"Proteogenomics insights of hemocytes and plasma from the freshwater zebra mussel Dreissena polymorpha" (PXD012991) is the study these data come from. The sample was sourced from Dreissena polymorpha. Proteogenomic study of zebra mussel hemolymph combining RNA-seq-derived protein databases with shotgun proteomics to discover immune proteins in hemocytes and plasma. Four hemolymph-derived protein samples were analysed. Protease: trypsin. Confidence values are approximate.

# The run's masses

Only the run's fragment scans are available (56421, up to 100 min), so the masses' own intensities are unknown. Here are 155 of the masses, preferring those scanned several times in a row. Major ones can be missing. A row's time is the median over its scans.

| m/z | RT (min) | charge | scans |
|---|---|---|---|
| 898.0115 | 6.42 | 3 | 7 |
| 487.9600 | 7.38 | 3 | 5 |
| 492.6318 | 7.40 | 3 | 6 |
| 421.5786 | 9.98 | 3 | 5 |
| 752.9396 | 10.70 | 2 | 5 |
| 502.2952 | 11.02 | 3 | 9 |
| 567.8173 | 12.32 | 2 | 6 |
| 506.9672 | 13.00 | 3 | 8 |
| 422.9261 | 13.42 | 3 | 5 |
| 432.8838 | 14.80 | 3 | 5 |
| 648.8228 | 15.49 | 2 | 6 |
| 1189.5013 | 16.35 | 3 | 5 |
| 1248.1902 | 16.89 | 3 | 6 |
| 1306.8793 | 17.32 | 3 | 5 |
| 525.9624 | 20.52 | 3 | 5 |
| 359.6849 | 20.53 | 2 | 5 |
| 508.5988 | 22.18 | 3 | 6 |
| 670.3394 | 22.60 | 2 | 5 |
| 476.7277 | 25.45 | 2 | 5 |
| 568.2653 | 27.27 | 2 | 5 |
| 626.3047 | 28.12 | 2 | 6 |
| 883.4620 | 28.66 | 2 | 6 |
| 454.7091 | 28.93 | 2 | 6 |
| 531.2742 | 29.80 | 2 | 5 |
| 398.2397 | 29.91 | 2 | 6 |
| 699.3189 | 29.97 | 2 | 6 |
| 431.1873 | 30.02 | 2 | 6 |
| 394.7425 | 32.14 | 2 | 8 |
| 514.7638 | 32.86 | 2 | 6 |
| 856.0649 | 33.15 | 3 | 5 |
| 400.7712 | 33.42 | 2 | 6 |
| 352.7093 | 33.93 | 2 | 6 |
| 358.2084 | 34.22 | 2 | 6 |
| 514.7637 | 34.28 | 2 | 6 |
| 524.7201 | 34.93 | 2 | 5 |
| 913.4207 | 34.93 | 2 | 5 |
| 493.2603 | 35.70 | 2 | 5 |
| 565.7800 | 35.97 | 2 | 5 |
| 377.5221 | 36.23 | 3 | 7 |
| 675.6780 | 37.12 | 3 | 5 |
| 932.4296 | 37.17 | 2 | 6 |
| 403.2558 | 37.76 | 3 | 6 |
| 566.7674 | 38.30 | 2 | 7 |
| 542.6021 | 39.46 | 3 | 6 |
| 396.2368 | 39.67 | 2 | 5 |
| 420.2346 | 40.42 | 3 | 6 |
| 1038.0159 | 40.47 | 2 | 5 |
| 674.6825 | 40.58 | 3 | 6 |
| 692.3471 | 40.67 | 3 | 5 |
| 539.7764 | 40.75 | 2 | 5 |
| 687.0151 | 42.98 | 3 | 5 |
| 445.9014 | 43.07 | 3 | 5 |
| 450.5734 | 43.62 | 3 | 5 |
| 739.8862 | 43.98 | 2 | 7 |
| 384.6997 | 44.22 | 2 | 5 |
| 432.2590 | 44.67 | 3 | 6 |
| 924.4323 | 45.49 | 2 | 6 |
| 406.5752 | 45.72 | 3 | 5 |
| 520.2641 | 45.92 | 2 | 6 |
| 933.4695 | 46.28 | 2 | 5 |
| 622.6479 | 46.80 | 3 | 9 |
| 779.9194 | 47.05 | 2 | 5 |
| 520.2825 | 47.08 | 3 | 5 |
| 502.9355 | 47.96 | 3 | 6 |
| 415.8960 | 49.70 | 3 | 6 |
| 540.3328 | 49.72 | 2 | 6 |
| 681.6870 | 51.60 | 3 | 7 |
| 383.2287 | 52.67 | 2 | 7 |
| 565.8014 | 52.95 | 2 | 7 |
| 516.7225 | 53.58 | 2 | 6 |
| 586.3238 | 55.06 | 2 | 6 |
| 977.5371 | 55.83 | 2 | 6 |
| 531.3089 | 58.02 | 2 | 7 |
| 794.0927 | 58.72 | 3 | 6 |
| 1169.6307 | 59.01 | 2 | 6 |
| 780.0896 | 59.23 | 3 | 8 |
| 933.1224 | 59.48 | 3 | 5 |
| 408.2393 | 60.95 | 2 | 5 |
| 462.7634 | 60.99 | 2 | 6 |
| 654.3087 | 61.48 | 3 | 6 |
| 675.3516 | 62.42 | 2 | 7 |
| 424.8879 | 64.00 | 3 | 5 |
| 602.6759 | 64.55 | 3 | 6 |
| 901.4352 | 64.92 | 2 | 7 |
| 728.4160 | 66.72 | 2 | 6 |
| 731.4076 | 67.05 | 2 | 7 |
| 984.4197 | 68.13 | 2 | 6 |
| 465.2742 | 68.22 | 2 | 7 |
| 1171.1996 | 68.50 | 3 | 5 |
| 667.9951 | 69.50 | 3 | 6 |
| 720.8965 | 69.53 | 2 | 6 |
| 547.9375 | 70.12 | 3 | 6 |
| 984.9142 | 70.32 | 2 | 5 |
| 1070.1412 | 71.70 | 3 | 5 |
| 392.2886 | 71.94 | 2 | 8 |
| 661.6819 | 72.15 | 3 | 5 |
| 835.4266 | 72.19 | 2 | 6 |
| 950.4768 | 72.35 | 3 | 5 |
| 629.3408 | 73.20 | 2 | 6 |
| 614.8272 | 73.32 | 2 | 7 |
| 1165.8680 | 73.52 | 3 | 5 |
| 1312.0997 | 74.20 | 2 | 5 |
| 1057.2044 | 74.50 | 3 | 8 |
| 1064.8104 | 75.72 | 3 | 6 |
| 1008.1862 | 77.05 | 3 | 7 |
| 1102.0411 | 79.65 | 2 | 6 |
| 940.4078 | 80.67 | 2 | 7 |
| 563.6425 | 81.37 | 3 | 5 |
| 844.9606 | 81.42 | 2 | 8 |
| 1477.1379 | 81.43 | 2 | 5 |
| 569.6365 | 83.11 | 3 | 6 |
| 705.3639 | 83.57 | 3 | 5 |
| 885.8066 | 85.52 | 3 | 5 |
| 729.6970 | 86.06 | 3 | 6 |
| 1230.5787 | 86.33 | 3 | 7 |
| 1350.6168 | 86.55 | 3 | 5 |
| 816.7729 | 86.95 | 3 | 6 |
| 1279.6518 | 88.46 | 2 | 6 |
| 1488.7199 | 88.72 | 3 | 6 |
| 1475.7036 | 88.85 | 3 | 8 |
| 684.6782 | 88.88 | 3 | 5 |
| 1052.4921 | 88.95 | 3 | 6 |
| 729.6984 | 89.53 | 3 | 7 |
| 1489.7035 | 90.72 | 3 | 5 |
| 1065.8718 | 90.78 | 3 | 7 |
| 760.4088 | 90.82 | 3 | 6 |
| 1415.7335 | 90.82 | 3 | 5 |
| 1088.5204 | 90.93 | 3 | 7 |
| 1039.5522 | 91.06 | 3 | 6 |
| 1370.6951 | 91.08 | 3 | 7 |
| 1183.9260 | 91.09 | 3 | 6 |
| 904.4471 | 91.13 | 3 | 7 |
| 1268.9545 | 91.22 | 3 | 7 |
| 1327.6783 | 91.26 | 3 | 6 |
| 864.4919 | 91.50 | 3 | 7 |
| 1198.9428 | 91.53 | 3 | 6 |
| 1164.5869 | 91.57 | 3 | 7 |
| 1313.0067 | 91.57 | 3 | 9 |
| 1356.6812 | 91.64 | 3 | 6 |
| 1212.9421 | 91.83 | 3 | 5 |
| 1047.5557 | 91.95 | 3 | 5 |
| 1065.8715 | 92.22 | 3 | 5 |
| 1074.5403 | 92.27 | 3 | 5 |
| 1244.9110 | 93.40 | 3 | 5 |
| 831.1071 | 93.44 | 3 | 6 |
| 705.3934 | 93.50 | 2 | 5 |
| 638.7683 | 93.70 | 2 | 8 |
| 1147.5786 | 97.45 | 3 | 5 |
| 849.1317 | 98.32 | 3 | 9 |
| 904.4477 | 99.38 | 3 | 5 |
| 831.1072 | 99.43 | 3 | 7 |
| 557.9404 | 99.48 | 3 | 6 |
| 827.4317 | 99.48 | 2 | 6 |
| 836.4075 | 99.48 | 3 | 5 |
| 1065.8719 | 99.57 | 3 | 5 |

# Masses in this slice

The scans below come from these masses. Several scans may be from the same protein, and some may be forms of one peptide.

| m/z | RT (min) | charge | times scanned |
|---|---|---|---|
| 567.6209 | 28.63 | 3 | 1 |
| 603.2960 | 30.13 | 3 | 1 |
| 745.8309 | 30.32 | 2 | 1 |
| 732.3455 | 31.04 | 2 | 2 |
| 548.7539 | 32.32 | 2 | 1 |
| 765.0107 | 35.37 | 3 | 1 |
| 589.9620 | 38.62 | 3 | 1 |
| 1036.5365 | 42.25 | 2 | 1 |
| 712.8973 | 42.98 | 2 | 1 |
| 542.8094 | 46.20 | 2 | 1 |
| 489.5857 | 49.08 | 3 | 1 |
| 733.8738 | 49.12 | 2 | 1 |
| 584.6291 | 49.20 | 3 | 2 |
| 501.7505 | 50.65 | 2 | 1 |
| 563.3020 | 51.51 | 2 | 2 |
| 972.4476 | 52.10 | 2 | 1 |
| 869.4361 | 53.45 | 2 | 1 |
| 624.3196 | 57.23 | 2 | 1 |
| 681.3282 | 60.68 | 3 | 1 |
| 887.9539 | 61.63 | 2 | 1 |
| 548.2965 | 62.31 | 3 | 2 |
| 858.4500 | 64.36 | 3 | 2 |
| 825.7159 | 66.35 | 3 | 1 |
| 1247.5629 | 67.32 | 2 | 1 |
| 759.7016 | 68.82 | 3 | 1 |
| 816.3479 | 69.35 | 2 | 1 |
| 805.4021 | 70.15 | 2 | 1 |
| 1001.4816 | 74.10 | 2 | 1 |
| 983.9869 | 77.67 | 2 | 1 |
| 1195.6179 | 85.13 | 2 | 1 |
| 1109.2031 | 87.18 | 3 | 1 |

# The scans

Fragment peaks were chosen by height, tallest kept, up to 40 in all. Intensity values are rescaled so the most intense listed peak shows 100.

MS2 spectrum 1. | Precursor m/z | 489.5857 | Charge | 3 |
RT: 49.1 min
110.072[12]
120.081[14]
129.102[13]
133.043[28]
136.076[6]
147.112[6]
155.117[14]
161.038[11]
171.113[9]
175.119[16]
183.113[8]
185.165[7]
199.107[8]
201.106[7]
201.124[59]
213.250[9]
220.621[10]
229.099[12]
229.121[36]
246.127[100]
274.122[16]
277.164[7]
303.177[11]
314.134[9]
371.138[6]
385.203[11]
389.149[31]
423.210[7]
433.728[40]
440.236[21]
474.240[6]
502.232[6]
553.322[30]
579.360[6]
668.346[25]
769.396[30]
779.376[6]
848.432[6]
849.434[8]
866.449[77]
Putative peptide: C[Carbamidomethyl]LDIVPTDIHQR (very strong)
Fragment annotation: 246.127 [a2+], 866.449 [y7+], 433.728 [y7++], 389.149 [b3+], 769.396 [y6+], 553.322 [y4+], 133.043 [a1+], 668.346 [y5+], 440.236 [y3+], 175.119 [y1+], 274.122 [b2+], 110.072 [immonium H], 385.203 [y6++], 303.177 [y2+], 220.621 [y3++], 314.134 [internal-PTD], 171.113 [internal-PT-CO], 199.107 [internal-PT], 423.210 [y3-NH3+], 277.164 [y4++], 371.138 [b3-H2O+], 474.240 [a4+], 502.232 [b4+], 848.432 [y7-H2O+]

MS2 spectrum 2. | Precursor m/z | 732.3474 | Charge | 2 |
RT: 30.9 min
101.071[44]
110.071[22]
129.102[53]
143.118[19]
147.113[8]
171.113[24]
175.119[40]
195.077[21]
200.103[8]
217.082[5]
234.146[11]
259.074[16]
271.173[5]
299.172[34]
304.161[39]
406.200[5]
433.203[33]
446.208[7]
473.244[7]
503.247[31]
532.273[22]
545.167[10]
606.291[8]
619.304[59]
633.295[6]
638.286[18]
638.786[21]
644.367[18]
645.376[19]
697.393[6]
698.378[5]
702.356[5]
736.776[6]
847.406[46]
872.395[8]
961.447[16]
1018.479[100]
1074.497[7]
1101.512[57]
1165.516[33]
Putative peptide: VAQM[Oxidation]GNDLSVEER (strong)
Fragment annotation: 1018.479 [y9+], 619.304 [y5+], 1101.512 [y10-CH4SO+], 101.071 [immonium Q], 175.119 [y1+], 304.161 [y2+], 299.172 [b3+], 433.203 [y3+], 1165.516 [y10+], 171.113 [b2+], 532.273 [y4+], 638.786 [y11-H2O++ 13C], 143.118 [a2+], 638.286 [y11-H2O++], 200.103 [internal-AQ], 446.208 [b4+], 271.173 [a3+]

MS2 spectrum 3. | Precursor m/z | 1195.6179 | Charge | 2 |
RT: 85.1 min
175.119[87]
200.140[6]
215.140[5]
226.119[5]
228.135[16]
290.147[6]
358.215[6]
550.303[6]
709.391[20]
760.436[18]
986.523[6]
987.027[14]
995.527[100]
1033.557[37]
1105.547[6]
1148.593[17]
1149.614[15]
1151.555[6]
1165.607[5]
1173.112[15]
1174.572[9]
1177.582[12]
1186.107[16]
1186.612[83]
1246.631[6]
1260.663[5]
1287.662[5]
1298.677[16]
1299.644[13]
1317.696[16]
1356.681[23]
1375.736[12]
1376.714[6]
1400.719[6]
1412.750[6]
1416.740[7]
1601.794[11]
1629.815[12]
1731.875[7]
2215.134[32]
Putative peptide: NLGDQLTTELRDC[Carbamidomethyl]LPIFLDR selected as M+1 (strong)
Fragment annotation: 995.527 [y16++], 175.119 [y1+], 1186.612 [precursor-NH3++], 1033.557 [y8+], 2215.134 [b19+], 1356.681 [b12+], 709.391 [y11++], 760.436 [y6+], 1148.593 [y9+], 228.135 [b2+], 1186.107 [precursor-H2O++], 987.027 [y16-NH3++], 1629.815 [b14+], 1601.794 [a14+], 1731.875 [y14-NH3+], 200.140 [a2+], 358.215 [internal-PIF], 290.147 [y2+], 986.523 [y16-H2O++], 1400.719 [y11-NH3+], 550.303 [y4+], 1287.662 [y10-NH3+], 215.140 [internal-LT]

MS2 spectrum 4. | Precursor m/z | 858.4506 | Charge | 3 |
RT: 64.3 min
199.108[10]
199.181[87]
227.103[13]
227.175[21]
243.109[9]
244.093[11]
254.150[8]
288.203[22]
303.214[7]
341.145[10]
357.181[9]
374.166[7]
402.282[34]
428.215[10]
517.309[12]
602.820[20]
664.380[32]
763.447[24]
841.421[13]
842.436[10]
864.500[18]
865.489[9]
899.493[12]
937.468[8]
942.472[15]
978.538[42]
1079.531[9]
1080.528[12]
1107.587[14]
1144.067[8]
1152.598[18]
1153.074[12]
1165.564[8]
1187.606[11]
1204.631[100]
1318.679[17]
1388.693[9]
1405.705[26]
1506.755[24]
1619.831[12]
Putative peptide: unidentified

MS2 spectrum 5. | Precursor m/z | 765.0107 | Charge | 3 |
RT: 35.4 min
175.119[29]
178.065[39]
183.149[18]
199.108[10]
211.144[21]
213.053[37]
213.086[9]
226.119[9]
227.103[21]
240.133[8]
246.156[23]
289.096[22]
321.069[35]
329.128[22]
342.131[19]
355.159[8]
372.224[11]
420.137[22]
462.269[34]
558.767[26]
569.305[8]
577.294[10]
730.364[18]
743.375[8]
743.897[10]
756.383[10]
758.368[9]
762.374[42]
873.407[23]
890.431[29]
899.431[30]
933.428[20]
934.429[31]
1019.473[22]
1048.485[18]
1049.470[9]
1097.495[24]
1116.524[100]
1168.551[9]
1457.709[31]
Putative peptide: C[Carbamidomethyl]C[Carbamidomethyl]VC[Carbamidomethyl]QKPIMPEQGQDSTVR (very strong)
Fragment annotation: 1116.524 [y10+], 762.374 [y7+], 321.069 [b2+], 462.269 [y4+], 1457.709 [y13+], 890.431 [y8+], 175.119 [y1+], 558.767 [y10++], 873.407 [y8-NH3+], 289.096 [internal-C[Carbamidomethyl]Q], 1019.473 [y9+], 420.137 [b3+], 211.144 [internal-PI], 227.103 [internal-PE], 183.149 [internal-PI-CO], 577.294 [y5+], 199.108 [internal-PE-CO], 355.159 [internal-PEQ]

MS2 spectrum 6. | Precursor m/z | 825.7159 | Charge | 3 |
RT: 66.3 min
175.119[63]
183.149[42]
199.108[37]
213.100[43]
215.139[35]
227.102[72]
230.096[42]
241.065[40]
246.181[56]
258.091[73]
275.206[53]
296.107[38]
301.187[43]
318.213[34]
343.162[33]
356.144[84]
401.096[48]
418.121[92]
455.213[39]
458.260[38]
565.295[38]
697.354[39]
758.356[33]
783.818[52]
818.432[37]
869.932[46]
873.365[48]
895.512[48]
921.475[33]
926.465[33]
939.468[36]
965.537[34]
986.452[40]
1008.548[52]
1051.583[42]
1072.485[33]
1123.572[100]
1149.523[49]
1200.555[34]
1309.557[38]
Putative peptide: C[Carbamidomethyl]PC[Carbamidomethyl]YLGSRDDVQDVIDTYKK[Carbamyl] (very weak) / C[Carbamidomethyl]PC[Carbamidomethyl]YLGSRDDVQDVIDTYK[Carbamyl]K (very weak)
Fragment annotation (top candidate): 418.121 [b3+], 258.091 [b2+], 783.818 [b13++], 301.187 [y2-NH3+], 230.096 [a2+], 697.354 [y5+], 565.295 [y4-NH3+], 939.468 [y16-NH3++], 318.213 [y2+], 343.162 [internal-DVQ]

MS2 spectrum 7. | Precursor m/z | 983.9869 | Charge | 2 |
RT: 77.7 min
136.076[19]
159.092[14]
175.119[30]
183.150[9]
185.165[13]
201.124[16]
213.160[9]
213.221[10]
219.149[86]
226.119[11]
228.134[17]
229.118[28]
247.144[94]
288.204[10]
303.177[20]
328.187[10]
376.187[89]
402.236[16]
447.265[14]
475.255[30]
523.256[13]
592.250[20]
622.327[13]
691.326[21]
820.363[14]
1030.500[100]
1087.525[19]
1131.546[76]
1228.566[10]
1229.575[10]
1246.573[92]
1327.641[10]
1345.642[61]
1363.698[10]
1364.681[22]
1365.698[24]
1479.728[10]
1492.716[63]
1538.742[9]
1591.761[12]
Putative peptide: FVEVFVDTPIEVC[Carbamidomethyl]EQR (very strong)
Fragment annotation: 1030.500 [y8+], 247.144 [b2+], 1246.573 [y10+], 376.187 [b3+], 219.149 [a2+], 1131.546 [y9+], 1492.716 [y12+], 1345.642 [y11+], 175.119 [y1+], 475.255 [b4+], 229.118 [internal-VE], 691.326 [y5+], 303.177 [y2+], 592.250 [y4+], 201.124 [internal-VE-CO], 820.363 [y6+], 622.327 [b5+], 1229.575 [y10-H2O+ 13C], 1228.566 [y10-H2O+], 1327.641 [y11-H2O+], 328.187 [internal-VEV]

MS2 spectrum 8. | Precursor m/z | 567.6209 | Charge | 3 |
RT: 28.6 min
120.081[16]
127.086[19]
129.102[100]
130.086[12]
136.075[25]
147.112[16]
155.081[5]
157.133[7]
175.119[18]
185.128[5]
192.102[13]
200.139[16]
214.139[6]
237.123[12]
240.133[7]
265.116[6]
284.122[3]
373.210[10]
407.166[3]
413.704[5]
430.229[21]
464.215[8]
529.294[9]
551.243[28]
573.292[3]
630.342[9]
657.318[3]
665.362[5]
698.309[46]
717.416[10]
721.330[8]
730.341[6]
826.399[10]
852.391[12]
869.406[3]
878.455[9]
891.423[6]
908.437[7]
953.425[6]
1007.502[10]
Putative peptide: LKEEGHETFTVGPEK (very strong)
Fragment annotation: 129.102 [y1-H2O+], 430.229 [y4+], 147.112 [y1+], 120.081 [immonium F], 130.086 [y1-NH3+], 373.210 [y3+], 1007.502 [y9+], 630.342 [y6+], 878.455 [y8+], 529.294 [y5+], 721.330 [y13-H2O++], 730.341 [y13++], 284.122 [internal-GPE]

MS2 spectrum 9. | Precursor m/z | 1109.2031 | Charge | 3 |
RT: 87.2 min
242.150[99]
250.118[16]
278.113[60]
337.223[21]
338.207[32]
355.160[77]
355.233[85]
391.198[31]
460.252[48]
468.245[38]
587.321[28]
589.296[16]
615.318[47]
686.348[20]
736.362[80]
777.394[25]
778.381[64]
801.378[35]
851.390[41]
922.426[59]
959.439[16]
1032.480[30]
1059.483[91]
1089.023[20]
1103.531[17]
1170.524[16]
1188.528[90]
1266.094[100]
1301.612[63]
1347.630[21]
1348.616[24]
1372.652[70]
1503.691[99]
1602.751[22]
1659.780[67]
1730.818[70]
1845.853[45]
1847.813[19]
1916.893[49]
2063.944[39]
Putative peptide: none found

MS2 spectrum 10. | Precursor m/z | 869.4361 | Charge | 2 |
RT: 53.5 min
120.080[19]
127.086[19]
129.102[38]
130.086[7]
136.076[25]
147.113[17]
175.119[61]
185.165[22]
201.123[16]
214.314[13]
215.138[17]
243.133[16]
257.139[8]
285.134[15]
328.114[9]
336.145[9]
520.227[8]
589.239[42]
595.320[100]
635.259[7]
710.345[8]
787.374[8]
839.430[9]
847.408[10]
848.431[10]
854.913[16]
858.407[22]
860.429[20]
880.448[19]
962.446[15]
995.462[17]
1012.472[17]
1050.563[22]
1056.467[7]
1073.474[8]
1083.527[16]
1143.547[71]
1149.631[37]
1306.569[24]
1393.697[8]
Putative peptide: MGREDVAVAVDGSLYR (strong)
Fragment annotation: 595.320 [y5+], 1143.547 [b11+], 175.119 [y1+], 589.239 [b5+], 1149.631 [y11+], 136.076 [immonium Y], 1050.563 [y10+], 858.407 [b8+], 860.429 [precursor-H2O++], 880.448 [y8+], 201.123 [internal-SL], 710.345 [y6+], 1393.697 [y13+]

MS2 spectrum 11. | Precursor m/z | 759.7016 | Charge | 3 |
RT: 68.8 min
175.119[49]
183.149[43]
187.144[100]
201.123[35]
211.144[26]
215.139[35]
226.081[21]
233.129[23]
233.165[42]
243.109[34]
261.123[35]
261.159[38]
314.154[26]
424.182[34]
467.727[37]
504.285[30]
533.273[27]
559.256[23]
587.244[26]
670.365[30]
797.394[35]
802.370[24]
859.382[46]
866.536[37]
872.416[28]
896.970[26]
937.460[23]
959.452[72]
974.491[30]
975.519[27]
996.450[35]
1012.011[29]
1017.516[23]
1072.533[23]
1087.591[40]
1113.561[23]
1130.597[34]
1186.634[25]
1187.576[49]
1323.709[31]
Putative peptide: AVN[Deamidated]QMAGALFYLHGPGDTEQR selected as M+1 (weak) / AVNQMAGALFYLHGPGDTEQR selected as M+2 (very weak) / AVNQ[Deamidated]MAGALFYLHGPGDTEQR selected as M+1 (very weak)
Fragment annotation (top candidate): 175.119 [y1+], 859.382 [y8+], 996.450 [y9+], 872.416 [b17++], 533.273 [y4+], 802.370 [y7+]

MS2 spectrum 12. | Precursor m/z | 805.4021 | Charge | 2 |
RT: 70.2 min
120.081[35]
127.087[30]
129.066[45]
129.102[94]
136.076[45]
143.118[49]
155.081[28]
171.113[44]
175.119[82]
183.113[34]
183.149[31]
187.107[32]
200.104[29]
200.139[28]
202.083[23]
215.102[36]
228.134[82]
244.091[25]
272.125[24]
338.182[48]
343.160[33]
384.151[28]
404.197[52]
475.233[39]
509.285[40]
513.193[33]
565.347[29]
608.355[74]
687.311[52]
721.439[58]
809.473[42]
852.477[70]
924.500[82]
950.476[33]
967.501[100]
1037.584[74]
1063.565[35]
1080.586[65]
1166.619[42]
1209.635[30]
Putative peptide: GAASNELDMIVK[Carbamyl]YR (strong)
Fragment annotation: 967.501 [y7+], 175.119 [y1+], 608.355 [y4+], 852.477 [y6+], 1080.586 [y8+], 721.439 [y5+], 338.182 [y2+], 129.066 [b2+], 136.076 [immonium Y], 509.285 [y3+], 1063.565 [y8-NH3+], 513.193 [b6-NH3+], 950.476 [y7-NH3+], 1209.635 [y9+], 200.104 [b3+], 384.151 [b5-NH3+], 244.091 [internal-NE], 202.083 [internal-SN]

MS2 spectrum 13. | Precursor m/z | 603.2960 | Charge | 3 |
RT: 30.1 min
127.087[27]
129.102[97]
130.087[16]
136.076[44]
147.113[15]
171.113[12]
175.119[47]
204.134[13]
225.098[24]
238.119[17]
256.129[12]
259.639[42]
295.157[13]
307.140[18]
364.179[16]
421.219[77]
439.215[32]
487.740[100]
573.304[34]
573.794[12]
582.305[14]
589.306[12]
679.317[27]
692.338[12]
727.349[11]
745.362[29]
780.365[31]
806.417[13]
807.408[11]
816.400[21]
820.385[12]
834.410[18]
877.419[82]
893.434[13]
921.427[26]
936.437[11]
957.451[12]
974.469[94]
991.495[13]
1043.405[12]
Putative peptide: HSPVPASSAPPTAQMSSR (very strong)
Fragment annotation: 487.740 [y9++], 974.469 [y9+], 877.419 [y8+], 421.219 [b4+], 175.119 [y1+], 259.639 [b5++], 439.215 [y8++], 780.365 [y7+], 745.362 [b8-H2O+], 679.317 [y6+], 225.098 [b2+], 816.400 [b9-H2O+], 834.410 [b9+], 238.119 [internal-PAS-H2O], 806.417 [a9+], 295.157 [b6++], 957.451 [y9-NH3+], 589.306 [b6+], 256.129 [internal-PAS]

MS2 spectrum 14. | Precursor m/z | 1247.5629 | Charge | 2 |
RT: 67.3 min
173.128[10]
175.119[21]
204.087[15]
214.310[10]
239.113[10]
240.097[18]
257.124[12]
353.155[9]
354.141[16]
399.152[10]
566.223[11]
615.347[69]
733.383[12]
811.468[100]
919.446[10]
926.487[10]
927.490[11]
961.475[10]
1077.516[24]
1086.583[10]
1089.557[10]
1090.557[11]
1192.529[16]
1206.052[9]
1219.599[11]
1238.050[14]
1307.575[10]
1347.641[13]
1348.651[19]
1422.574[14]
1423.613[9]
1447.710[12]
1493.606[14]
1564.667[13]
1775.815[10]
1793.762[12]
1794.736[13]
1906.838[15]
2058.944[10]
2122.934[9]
Putative peptide: SIAESVLNDAADDDGTGEGETALSR selected as M+1 (moderate) / SIAESVLN[Deamidated]DAADDDGTGEGETALSR (very weak)
Fragment annotation (top candidate): 1077.516 [y11+], 175.119 [y1+], 1192.529 [y12+], 1906.838 [y19+], 1422.574 [y14+], 1493.606 [y15+], 1238.050 [precursor-H2O++], 1564.667 [y16+], 733.383 [y7+], 1793.762 [y18+], 919.446 [y9+], 1307.575 [y13+], 173.128 [a2+]

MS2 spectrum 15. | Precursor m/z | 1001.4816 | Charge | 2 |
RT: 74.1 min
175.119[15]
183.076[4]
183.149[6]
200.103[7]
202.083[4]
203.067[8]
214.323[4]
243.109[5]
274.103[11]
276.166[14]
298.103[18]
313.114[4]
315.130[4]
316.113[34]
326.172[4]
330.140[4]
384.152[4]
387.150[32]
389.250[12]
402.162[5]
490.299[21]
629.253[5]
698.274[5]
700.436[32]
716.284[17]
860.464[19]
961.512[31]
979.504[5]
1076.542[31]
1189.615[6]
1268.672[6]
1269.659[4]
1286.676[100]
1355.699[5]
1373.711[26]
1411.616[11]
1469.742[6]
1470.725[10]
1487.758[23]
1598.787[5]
Putative peptide: [Acetyl]-ASDAQNSPIDTC[Carbamidomethyl]PITLTR (very strong)
Fragment annotation: 1286.676 [y11+], 316.113 [b3+], 700.436 [y6+], 387.150 [b4+], 961.512 [y8+], 1076.542 [y9+], 1373.711 [y12+], 1487.758 [y13+], 490.299 [y4+], 860.464 [y7+], 298.103 [b3-H2O+], 716.284 [b7+], 175.119 [y1+], 276.166 [y2+], 389.250 [y3+], 274.103 [internal-SDA], 1470.725 [y13-NH3+], 203.067 [internal-SD], 200.103 [internal-AQ], 1268.672 [y11-H2O+], 1189.615 [y10+], 1469.742 [y13-H2O+], 698.274 [b7-H2O+], 1355.699 [y12-H2O+], 402.162 [internal-SDAQ], 629.253 [b6+], 1598.787 [y14-NH3+], 243.109 [internal-QN], 202.083 [internal-NS], 1269.659 [y11-NH3+], 326.172 [internal-PID], 330.140 [internal-QNS], 315.130 [internal-DAQ], 183.076 [b2-H2O+]

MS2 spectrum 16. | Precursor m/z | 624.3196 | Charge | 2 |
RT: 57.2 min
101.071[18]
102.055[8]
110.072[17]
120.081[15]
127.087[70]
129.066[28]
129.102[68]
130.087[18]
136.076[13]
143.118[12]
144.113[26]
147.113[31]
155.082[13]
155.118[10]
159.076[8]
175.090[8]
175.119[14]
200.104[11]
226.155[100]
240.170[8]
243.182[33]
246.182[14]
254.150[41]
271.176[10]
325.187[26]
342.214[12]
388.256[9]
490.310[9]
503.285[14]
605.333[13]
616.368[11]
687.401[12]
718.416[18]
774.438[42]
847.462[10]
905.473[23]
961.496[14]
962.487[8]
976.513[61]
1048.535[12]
Compared with scan 12, the neutral mass is about 362.16 Da lighter. The peaks in common include that scan's b2+ and b3+. Moved by the same mass: scan 12's y6+ to 490.310 (y4+ here), y7+ to 605.333 (y5+ here), y8+ to 718.416 (y6+ here), y9+ to 847.462 (y7+ here).
Putative peptide: GAASNELDMIVK (very strong)
Fragment annotation: 129.102 [y1-H2O+], 147.113 [y1+], 129.066 [b2+], 718.416 [y6+], 130.087 [y1-NH3+], 101.071 [a2+], 961.496 [y8+], 246.182 [y2+], 605.333 [y5+], 1048.535 [y9+], 200.104 [b3+], 847.462 [y7+], 490.310 [y4+], 102.055 [immonium E]

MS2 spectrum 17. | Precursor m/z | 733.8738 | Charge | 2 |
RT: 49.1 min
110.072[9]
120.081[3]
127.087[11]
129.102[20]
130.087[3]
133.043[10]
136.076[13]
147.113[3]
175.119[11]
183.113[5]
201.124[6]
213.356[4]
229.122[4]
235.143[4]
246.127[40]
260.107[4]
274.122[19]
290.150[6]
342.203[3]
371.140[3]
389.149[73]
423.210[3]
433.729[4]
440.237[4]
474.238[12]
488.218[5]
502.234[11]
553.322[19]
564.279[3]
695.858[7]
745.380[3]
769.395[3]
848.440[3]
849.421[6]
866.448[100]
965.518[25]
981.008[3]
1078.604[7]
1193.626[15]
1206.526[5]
The same neutral mass as scan 1, in a different charge state and at about the same time. The peaks in common include scan 1's b3+, b4+, y1+, y3+, y4+, y6+, y7+ and y7++.
Putative peptide: C[Carbamidomethyl]LDIVPTDIHQR (very strong)
Fragment annotation: 866.448 [y7+], 389.149 [b3+], 246.127 [a2+], 965.518 [y8+], 553.322 [y4+], 274.122 [b2+], 1193.626 [y10+], 474.238 [a4+], 175.119 [y1+], 502.234 [b4+], 133.043 [a1+], 110.072 [immonium H], 1078.604 [y9+], 849.421 [y7-NH3+], 440.237 [y3+], 433.729 [y7++], 371.140 [b3-H2O+], 342.203 [internal-LDI], 769.395 [y6+], 848.440 [y7-H2O+], 564.279 [internal-PTDIH], 423.210 [y3-NH3+]

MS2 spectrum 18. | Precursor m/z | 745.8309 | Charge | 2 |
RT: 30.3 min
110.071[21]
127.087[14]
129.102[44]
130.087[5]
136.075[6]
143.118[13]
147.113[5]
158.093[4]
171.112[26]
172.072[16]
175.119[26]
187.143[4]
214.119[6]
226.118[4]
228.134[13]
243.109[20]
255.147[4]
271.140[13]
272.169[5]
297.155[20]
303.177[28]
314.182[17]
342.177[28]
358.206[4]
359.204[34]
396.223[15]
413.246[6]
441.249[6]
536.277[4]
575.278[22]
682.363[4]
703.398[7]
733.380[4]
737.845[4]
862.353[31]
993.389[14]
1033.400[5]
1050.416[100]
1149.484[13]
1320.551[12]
Putative peptide: VAGNVGMDGDTDSPR (very strong)
Fragment annotation: 1050.416 [y10+], 359.204 [y3+], 862.353 [y8+], 342.177 [b4+], 175.119 [y1+], 171.112 [b2+], 575.278 [y5+], 243.109 [internal-AGN], 314.182 [a4+], 172.072 [internal-GN], 993.389 [y9+], 1149.484 [y11+], 143.118 [a2+], 271.140 [internal-GNV], 228.134 [b3+], 1320.551 [y13+], 441.249 [b5+], 214.119 [internal-NV], 272.169 [y2+], 158.093 [y1-NH3+], 255.147 [y2-NH3+]

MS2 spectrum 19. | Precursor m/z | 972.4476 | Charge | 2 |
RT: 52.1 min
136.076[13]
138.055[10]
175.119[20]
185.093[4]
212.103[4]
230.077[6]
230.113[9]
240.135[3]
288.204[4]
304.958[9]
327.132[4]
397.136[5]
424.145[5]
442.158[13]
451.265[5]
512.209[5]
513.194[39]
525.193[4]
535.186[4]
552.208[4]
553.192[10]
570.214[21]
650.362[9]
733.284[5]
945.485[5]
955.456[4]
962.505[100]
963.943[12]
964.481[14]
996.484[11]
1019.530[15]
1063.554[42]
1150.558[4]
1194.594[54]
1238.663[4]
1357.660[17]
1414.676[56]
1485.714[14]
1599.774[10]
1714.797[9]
Putative peptide: QTDNAGYMTPSQAQYLR (very strong)
Fragment annotation: 962.505 [y8+], 1414.676 [y12+], 1194.594 [y10+], 1063.554 [y9+], 513.194 [b5-NH3+], 570.214 [b6-NH3+], 175.119 [y1+], 1357.660 [y11+], 1485.714 [y13+], 442.158 [b4-NH3+], 136.076 [immonium Y], 963.943 [precursor-NH3++], 650.362 [y5+], 1714.797 [y15+], 230.113 [b2+], 230.077 [internal-DN], 945.485 [y8-NH3+], 512.209 [b5-H2O+], 733.284 [b7-NH3+], 451.265 [y3+], 288.204 [y2+], 185.093 [internal-PS], 327.132 [b3-H2O+], 212.103 [b2-H2O+]

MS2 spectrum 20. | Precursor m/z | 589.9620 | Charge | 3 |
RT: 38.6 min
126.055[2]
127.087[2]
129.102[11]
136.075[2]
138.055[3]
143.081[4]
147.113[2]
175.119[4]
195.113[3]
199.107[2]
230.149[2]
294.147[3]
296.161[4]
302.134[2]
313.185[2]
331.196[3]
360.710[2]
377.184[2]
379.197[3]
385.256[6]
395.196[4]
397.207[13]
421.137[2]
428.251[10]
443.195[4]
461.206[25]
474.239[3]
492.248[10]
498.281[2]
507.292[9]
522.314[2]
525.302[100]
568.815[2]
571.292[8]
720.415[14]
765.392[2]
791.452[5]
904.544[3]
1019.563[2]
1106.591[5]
Putative peptide: AASDVAM[Oxidation]SDLAPTHPIR (very strong)
Fragment annotation: 720.415 [y6+], 385.256 [y3+], 791.452 [y7+], 1106.591 [y10+], 143.081 [b2+], 175.119 [y1+], 904.544 [y8+], 360.710 [y6++], 1019.563 [y9+], 522.314 [y4+]

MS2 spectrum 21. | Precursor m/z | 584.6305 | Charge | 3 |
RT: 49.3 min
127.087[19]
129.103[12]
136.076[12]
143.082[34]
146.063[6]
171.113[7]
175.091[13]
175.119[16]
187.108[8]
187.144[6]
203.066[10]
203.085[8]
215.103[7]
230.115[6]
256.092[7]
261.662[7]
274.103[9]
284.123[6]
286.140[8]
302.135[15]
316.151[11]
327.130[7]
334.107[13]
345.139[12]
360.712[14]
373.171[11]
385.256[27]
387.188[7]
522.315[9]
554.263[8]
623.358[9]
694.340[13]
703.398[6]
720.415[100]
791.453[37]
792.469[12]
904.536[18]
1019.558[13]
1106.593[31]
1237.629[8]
Against scan 20, the neutral mass is about 15.99 Da lighter. Recurring here: that scan's y3+, y4+, y6+, y6++, y7+, y8+, y9+ and y10+.
Putative peptide: AASDVAMSDLAPTHPIR (very strong)
Fragment annotation: 720.415 [y6+], 791.453 [y7+], 143.082 [b2+], 1106.593 [y10+], 385.256 [y3+], 904.536 [y8+], 175.119 [y1+], 302.135 [internal-SDV], 360.712 [y6++], 175.091 [internal-AM-CO], 334.107 [internal-MSD], 1019.558 [y9+], 345.139 [b4+], 373.171 [internal-ASDV], 316.151 [internal-SDL], 203.066 [internal-SD], 623.358 [y5+], 274.103 [internal-ASD], 522.315 [y4+], 1237.629 [y11+], 286.140 [internal-DVA], 203.085 [internal-AM], 187.108 [internal-DV-CO], 215.103 [internal-DV], 327.130 [b4-H2O+], 387.188 [internal-SDLA], 261.662 [y4++], 256.092 [internal-ASD-H2O], 171.113 [internal-VA], 230.115 [b3+], 284.123 [internal-SDV-H2O]

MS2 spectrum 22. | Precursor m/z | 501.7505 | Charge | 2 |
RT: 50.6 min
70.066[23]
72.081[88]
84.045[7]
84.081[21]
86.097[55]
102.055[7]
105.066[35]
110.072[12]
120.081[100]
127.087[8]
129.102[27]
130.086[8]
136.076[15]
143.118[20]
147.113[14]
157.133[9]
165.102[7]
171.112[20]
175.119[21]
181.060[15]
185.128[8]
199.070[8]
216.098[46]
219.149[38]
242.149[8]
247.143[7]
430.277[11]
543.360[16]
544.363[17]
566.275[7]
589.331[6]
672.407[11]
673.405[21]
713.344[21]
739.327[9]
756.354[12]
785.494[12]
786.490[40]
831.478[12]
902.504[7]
Putative peptide: unknown

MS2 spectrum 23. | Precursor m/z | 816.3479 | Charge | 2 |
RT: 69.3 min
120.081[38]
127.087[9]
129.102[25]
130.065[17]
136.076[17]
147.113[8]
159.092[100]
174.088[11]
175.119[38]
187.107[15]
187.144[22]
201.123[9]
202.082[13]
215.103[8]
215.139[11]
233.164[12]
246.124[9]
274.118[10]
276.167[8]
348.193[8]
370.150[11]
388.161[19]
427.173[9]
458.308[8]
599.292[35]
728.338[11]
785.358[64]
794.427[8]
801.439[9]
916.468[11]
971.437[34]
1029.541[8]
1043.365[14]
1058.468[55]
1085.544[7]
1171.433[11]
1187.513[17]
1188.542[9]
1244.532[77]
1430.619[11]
Putative peptide: NSWGESWGEGGYFR (very strong)
Fragment annotation: 159.092 [immonium W], 1244.532 [y11+], 785.358 [y7+], 1058.468 [y9+], 120.081 [immonium F], 175.119 [y1+], 599.292 [y5+], 971.437 [y8+], 388.161 [b3+], 1187.513 [y10+], 136.076 [immonium Y], 202.082 [b2+], 370.150 [b3-H2O+], 1430.619 [y12+], 174.088 [a2+], 728.338 [y6+], 274.118 [internal-SW], 427.173 [b4-H2O+], 246.124 [internal-SW-CO]

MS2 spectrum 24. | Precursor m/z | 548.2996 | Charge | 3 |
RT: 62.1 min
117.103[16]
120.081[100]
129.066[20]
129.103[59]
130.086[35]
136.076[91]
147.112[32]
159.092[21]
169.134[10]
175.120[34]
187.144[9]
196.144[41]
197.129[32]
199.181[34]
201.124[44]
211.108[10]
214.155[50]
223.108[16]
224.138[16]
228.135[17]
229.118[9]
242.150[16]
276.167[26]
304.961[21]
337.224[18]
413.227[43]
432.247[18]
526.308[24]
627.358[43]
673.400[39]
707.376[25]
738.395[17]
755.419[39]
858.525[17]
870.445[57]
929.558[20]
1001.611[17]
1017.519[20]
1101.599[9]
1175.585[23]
Putative peptide: QILLGTFDQTIHTR (very strong)
Fragment annotation: 120.081 [immonium F], 870.445 [y7+], 214.155 [a2+], 627.358 [y5+], 413.227 [y3+], 755.419 [y6+], 175.120 [y1+], 276.167 [y2+], 526.308 [y4+], 1175.585 [y10+], 1017.519 [y8+], 337.224 [b3-H2O+], 738.395 [y6-NH3+], 242.150 [b2+], 224.138 [b2-H2O+]

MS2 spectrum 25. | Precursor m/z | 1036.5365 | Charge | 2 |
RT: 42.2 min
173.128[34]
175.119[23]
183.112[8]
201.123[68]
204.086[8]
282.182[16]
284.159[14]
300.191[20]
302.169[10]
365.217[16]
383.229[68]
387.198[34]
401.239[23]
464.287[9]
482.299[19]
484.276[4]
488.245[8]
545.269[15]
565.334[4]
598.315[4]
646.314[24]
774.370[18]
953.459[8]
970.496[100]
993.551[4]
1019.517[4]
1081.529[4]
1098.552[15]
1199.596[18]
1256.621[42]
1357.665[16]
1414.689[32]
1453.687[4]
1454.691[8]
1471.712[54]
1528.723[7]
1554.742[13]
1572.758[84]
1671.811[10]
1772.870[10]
Putative peptide: TVVTVTGGTGTQPVQTGTPDR (very strong)
Fragment annotation: 970.496 [y9+], 1572.758 [y16+], 383.229 [b4-H2O+], 201.123 [b2+], 1471.712 [y15+], 1256.621 [y12+], 173.128 [a2+], 387.198 [y3+], 1414.689 [y14+], 646.314 [y6+], 401.239 [b4+], 175.119 [y1+], 300.191 [b3+], 482.299 [b5-H2O+], 774.370 [y7+], 1199.596 [y11+], 282.182 [b3-H2O+], 1357.665 [y13+], 1098.552 [y10+], 545.269 [y5+], 284.159 [internal-TVT-H2O], 1554.742 [y16-H2O+], 1772.870 [y18+], 302.169 [internal-TVT], 183.112 [b2-H2O+], 953.459 [y9-NH3+], 1454.691 [y15-NH3+], 488.245 [y4+], 1081.529 [y10-NH3+]

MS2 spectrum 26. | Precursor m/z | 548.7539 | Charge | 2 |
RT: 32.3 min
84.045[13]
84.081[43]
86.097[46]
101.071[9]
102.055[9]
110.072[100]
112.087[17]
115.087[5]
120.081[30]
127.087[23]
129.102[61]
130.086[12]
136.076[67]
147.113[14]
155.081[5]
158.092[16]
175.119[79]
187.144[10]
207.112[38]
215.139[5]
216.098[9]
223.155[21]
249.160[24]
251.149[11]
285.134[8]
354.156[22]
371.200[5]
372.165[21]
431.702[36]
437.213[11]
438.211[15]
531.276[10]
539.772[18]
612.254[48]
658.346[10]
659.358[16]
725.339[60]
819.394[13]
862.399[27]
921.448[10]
Putative peptide: SFHINC[Carbamidomethyl]YR (very strong)
Fragment annotation: 110.072 [immonium H], 175.119 [y1+], 136.076 [immonium Y], 725.339 [y5+], 612.254 [y4+], 86.097 [immonium L/I], 207.112 [a2+], 431.702 [y6++], 120.081 [immonium F], 862.399 [y6+], 354.156 [b3-H2O+], 223.155 [internal-HI-CO], 372.165 [b3+], 112.087 [immonium R-NH3], 158.092 [y1-NH3+], 251.149 [internal-HI], 285.134 [internal-FH]

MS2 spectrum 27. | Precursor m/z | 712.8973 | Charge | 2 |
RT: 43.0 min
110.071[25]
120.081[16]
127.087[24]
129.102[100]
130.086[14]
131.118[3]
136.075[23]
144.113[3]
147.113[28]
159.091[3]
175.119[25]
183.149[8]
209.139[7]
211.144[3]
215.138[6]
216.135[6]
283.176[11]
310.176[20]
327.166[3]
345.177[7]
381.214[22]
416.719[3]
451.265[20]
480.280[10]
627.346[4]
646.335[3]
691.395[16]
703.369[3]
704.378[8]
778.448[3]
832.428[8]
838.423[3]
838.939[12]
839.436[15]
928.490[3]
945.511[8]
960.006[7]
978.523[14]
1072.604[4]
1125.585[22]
Putative peptide: K[Carbamyl]KFAENALVAYK (moderate) / KK[Carbamyl]FAENALVAYK (very weak) / [Carbamyl]-KKFAENALVAYK (very weak)
Fragment annotation (top candidate): 129.102 [y1-H2O+], 147.113 [y1+], 136.075 [immonium Y], 381.214 [y3+], 1125.585 [y10+], 310.176 [y2+], 120.081 [immonium F], 130.086 [y1-NH3+], 978.523 [y9+], 283.176 [b2-NH3+], 480.280 [y4+], 832.428 [b7+], 945.511 [b8+], 704.378 [precursor-NH3++], 627.346 [y11++], 144.113 [a1+], 778.448 [y7+], 928.490 [b8-NH3+], 416.719 [b7++]

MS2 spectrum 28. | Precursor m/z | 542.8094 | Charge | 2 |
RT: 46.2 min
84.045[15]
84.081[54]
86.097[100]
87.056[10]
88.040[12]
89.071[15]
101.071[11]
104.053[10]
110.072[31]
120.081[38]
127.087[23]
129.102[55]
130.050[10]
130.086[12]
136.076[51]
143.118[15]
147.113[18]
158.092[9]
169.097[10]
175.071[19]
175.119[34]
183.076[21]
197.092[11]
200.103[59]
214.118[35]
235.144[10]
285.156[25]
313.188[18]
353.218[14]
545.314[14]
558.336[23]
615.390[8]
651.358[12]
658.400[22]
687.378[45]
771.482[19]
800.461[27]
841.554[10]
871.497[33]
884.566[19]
Putative peptide: VNALEAQLAR (very strong)
Fragment annotation: 86.097 [immonium L/I], 687.378 [y6+], 214.118 [b2+], 175.119 [y1+], 871.497 [y8+], 800.461 [y7+], 285.156 [b3+], 558.336 [y5+], 313.188 [internal-AQL], 84.045 [immonium E-H2O], 101.071 [immonium Q], 197.092 [b2-NH3+], 87.056 [immonium N], 158.092 [y1-NH3+]

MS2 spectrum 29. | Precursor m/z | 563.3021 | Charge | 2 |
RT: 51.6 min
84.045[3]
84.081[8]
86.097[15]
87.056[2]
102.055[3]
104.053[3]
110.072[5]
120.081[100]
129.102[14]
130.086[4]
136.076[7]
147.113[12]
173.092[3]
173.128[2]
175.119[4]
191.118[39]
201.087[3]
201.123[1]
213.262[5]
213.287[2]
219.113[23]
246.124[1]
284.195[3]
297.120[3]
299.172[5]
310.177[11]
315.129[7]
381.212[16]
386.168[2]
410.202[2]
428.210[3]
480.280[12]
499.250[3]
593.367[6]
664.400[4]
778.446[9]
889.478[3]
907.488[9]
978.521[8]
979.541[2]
Putative peptide: FAENALVAYK (very strong)
Fragment annotation: 120.081 [immonium F], 191.118 [a2+], 219.113 [b2+], 381.212 [y3+], 86.097 [immonium L/I], 129.102 [y1-H2O+], 480.280 [y4+], 147.113 [y1+], 310.177 [y2+], 907.488 [y8+], 778.446 [y7+], 84.081 [immonium K-NH3], 978.521 [y9+], 136.076 [immonium Y], 315.129 [internal-AEN], 593.367 [y5+], 299.172 [internal-NAL], 664.400 [y6+], 130.086 [y1-NH3+], 102.055 [immonium E], 173.092 [internal-AE-CO], 297.120 [internal-AEN-H2O], 284.195 [internal-ALV], 201.087 [internal-AE], 889.478 [y8-H2O+], 84.045 [immonium E-H2O], 87.056 [immonium N], 386.168 [internal-AENA]

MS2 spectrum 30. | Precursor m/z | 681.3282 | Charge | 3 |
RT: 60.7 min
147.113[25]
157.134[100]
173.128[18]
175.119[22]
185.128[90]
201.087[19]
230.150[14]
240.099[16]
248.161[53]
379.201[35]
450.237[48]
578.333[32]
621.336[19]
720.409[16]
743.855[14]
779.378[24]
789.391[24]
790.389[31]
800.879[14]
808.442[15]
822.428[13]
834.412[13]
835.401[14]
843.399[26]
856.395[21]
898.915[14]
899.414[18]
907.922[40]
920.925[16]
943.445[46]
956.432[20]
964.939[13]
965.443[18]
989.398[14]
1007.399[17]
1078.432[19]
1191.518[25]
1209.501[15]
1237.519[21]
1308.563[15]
Putative peptide: [Carbamyl]-LAEQAERYDDMVKAMTK (weak) / LAEQAERYDDMVK[Carbamyl]AMTK (very weak)
Fragment annotation (top candidate): 248.161 [y2+], 450.237 [y4+], 943.445 [y16++], 907.922 [y15++], 379.201 [y3+], 578.333 [y5+], 843.399 [y14++], 147.113 [y1+], 779.378 [y13++], 201.087 [internal-AE], 899.414 [y15-NH3++], 808.442 [y7+], 230.150 [y2-H2O+], 898.915 [y15-H2O++], 743.855 [y12++]

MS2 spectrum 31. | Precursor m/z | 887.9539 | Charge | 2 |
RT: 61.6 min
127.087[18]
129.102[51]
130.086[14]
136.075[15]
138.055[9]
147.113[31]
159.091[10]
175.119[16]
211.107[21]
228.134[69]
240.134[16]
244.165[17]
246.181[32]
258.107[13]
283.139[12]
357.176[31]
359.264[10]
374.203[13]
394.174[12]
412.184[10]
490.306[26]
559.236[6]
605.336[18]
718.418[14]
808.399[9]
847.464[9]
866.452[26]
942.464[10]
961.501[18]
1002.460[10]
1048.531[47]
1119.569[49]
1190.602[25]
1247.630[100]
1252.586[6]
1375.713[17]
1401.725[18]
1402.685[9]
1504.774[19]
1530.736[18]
Relative to scan 16, this peptide measures about 527.27 Da heavier. The peaks in common include that scan's y1+, y2+, y4+, y5+, y6+, y7+, y8+ and y9+.
Putative peptide: VQEK[Carbamyl]GAASNELDMIVK (strong)
Fragment annotation: 1247.630 [y12+], 228.134 [b2+], 129.102 [y1-H2O+], 1119.569 [y10+], 1048.531 [y9+], 246.181 [y2+], 357.176 [b3+], 147.113 [y1+], 490.306 [y4+], 1190.602 [y11+], 211.107 [b2-NH3+], 1530.736 [y14-NH3+], 961.501 [y8+], 605.336 [y5+], 130.086 [y1-NH3+], 718.418 [y6+], 258.107 [internal-QE], 359.264 [y3+], 847.464 [y7+]

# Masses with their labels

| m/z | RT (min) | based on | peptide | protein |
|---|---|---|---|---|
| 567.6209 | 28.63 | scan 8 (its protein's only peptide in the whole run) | LKEEGHETFTVGPEK | DJ-1/PfpI domain-containing protein (A0A9D4R014) (rests on one peptide) |
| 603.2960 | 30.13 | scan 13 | HSPVPASSAPPTAQMSSR | LIM zinc-binding domain-containing protein (A0A9D4ELF1) |
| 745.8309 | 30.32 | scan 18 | VAGNVGMDGDTDSPR | DMAP1-binding domain-containing protein (A0A9D4E2E3) |
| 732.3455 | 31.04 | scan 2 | VAQM[Oxidation]GNDLSVEER | 14-3-3 protein epsilon (A0A9D4S663) |
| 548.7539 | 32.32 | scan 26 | SFHINC[Carbamidomethyl]YR | LIM zinc-binding domain-containing protein (A0A9D4ELF1) |
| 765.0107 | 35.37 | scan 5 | C[Carbamidomethyl]C[Carbamidomethyl]VC[Carbamidomethyl]QKPIMPEQGQDSTVR | LIM zinc-binding domain-containing protein (A0A9D4ELF1) |
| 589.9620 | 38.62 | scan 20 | AASDVAM[Oxidation]SDLAPTHPIR | 14-3-3 protein epsilon (A0A9D4S663) |
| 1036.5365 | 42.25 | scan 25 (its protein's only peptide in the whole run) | TVVTVTGGTGTQPVQTGTPDR | Chitin-binding type-2 domain-containing protein (A0A9D4CE42) (rests on one peptide) |
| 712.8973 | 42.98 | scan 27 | K[Carbamyl]KFAENALVAYK (site uncertain) | 14-3-3 protein epsilon (A0A9D4S663) |
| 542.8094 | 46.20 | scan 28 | VNALEAQLAR | Rootletin-like coiled-coil domain-containing protein (A0A9D4GJU7) |
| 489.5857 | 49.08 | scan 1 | C[Carbamidomethyl]LDIVPTDIHQR | Fructose-1,6-bisphosphatase isozyme 2 (A0A9D4QM95) |
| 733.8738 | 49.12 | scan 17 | C[Carbamidomethyl]LDIVPTDIHQR | Fructose-1,6-bisphosphatase isozyme 2 (A0A9D4QM95) |
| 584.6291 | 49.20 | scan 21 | AASDVAMSDLAPTHPIR | 14-3-3 protein epsilon (A0A9D4S663) |
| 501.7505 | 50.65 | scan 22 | unknown | - |
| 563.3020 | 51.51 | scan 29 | FAENALVAYK | 14-3-3 protein epsilon (A0A9D4S663) |
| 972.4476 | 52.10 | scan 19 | QTDNAGYMTPSQAQYLR | LIM zinc-binding domain-containing protein (A0A9D4ELF1) |
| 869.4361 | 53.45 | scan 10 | MGREDVAVAVDGSLYR | Phosphotransferase (A0A9D3YYE7) |
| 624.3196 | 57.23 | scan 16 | GAASNELDMIVK | 14-3-3 protein epsilon (A0A9D4S663) |
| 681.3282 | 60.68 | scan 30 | [Carbamyl]-LAEQAERYDDMVKAMTK (uncertain) | 14-3-3 protein epsilon (A0A9D4S663), if the peptide is right |
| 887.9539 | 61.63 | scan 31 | VQEK[Carbamyl]GAASNELDMIVK | 14-3-3 protein epsilon (A0A9D4S663) |
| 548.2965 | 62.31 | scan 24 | QILLGTFDQTIHTR | Peptidase M3A/M3B catalytic domain-containing protein (A0A9D4G236) |
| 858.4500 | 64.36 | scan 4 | unknown | - |
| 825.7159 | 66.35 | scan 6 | C[Carbamidomethyl]PC[Carbamidomethyl]YLGSRDDVQDVIDTYKK[Carbamyl] (only a guess) | Fructose-1,6-bisphosphatase isozyme 2 (A0A9D4QM95), if the peptide is right |
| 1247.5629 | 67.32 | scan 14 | SIAESVLNDAADDDGTGEGETALSR selected as M+1 (uncertain) | Rootletin-like coiled-coil domain-containing protein (A0A9D4GJU7) |
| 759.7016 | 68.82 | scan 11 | AVN[Deamidated]QMAGALFYLHGPGDTEQR selected as M+1 (uncertain) | Uncharacterized protein (A0A9D4MVU8) |
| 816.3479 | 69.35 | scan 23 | NSWGESWGEGGYFR | Dipeptidyl peptidase 1 (A0A9D4JS42) |
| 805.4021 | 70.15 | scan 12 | GAASNELDMIVK[Carbamyl]YR | 14-3-3 protein epsilon (A0A9D4S663) |
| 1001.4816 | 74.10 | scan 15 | [Acetyl]-ASDAQNSPIDTC[Carbamidomethyl]PITLTR | Fructose-1,6-bisphosphatase isozyme 2 (A0A9D4QM95) |
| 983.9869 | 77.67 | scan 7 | FVEVFVDTPIEVC[Carbamidomethyl]EQR | Uncharacterized protein (A0A9D4LU75) |
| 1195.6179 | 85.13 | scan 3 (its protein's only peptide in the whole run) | NLGDQLTTELRDC[Carbamidomethyl]LPIFLDR selected as M+1 | Uncharacterized protein (A0A9D4NNU3) (rests on one peptide) |
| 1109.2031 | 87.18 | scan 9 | unknown | - |

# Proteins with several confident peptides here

- Scans 1, 15 and 17: 2 peptides of Fructose-1,6-bisphosphatase isozyme 2 (DPMN_109708, A0A9D4QM95). These scans cover residues 2-19 and 306-317 of its 340 residues. Scan 6 may belong here too.
- Scans 2, 12, 16, 20, 21, 27, 29 and 31: 7 peptides of 14-3-3 protein epsilon (DPMN_015443, A0A9D4S663). These scans cover residues 30-42, 70-87 and 142-170 of its 257 residues. Scan 30 may belong here too.
- Scans 5, 13, 19 and 26: 4 peptides of LIM zinc-binding domain-containing protein (DPMN_157902, A0A9D4ELF1). These scans cover residues 281-315, 475-493 and 500-507 of its 552 residues.
- Scans 14 and 28: 2 peptides of Rootletin-like coiled-coil domain-containing protein (DPMN_119769, A0A9D4GJU7). These scans cover residues 373-397 and 1322-1331 of its 1638 residues.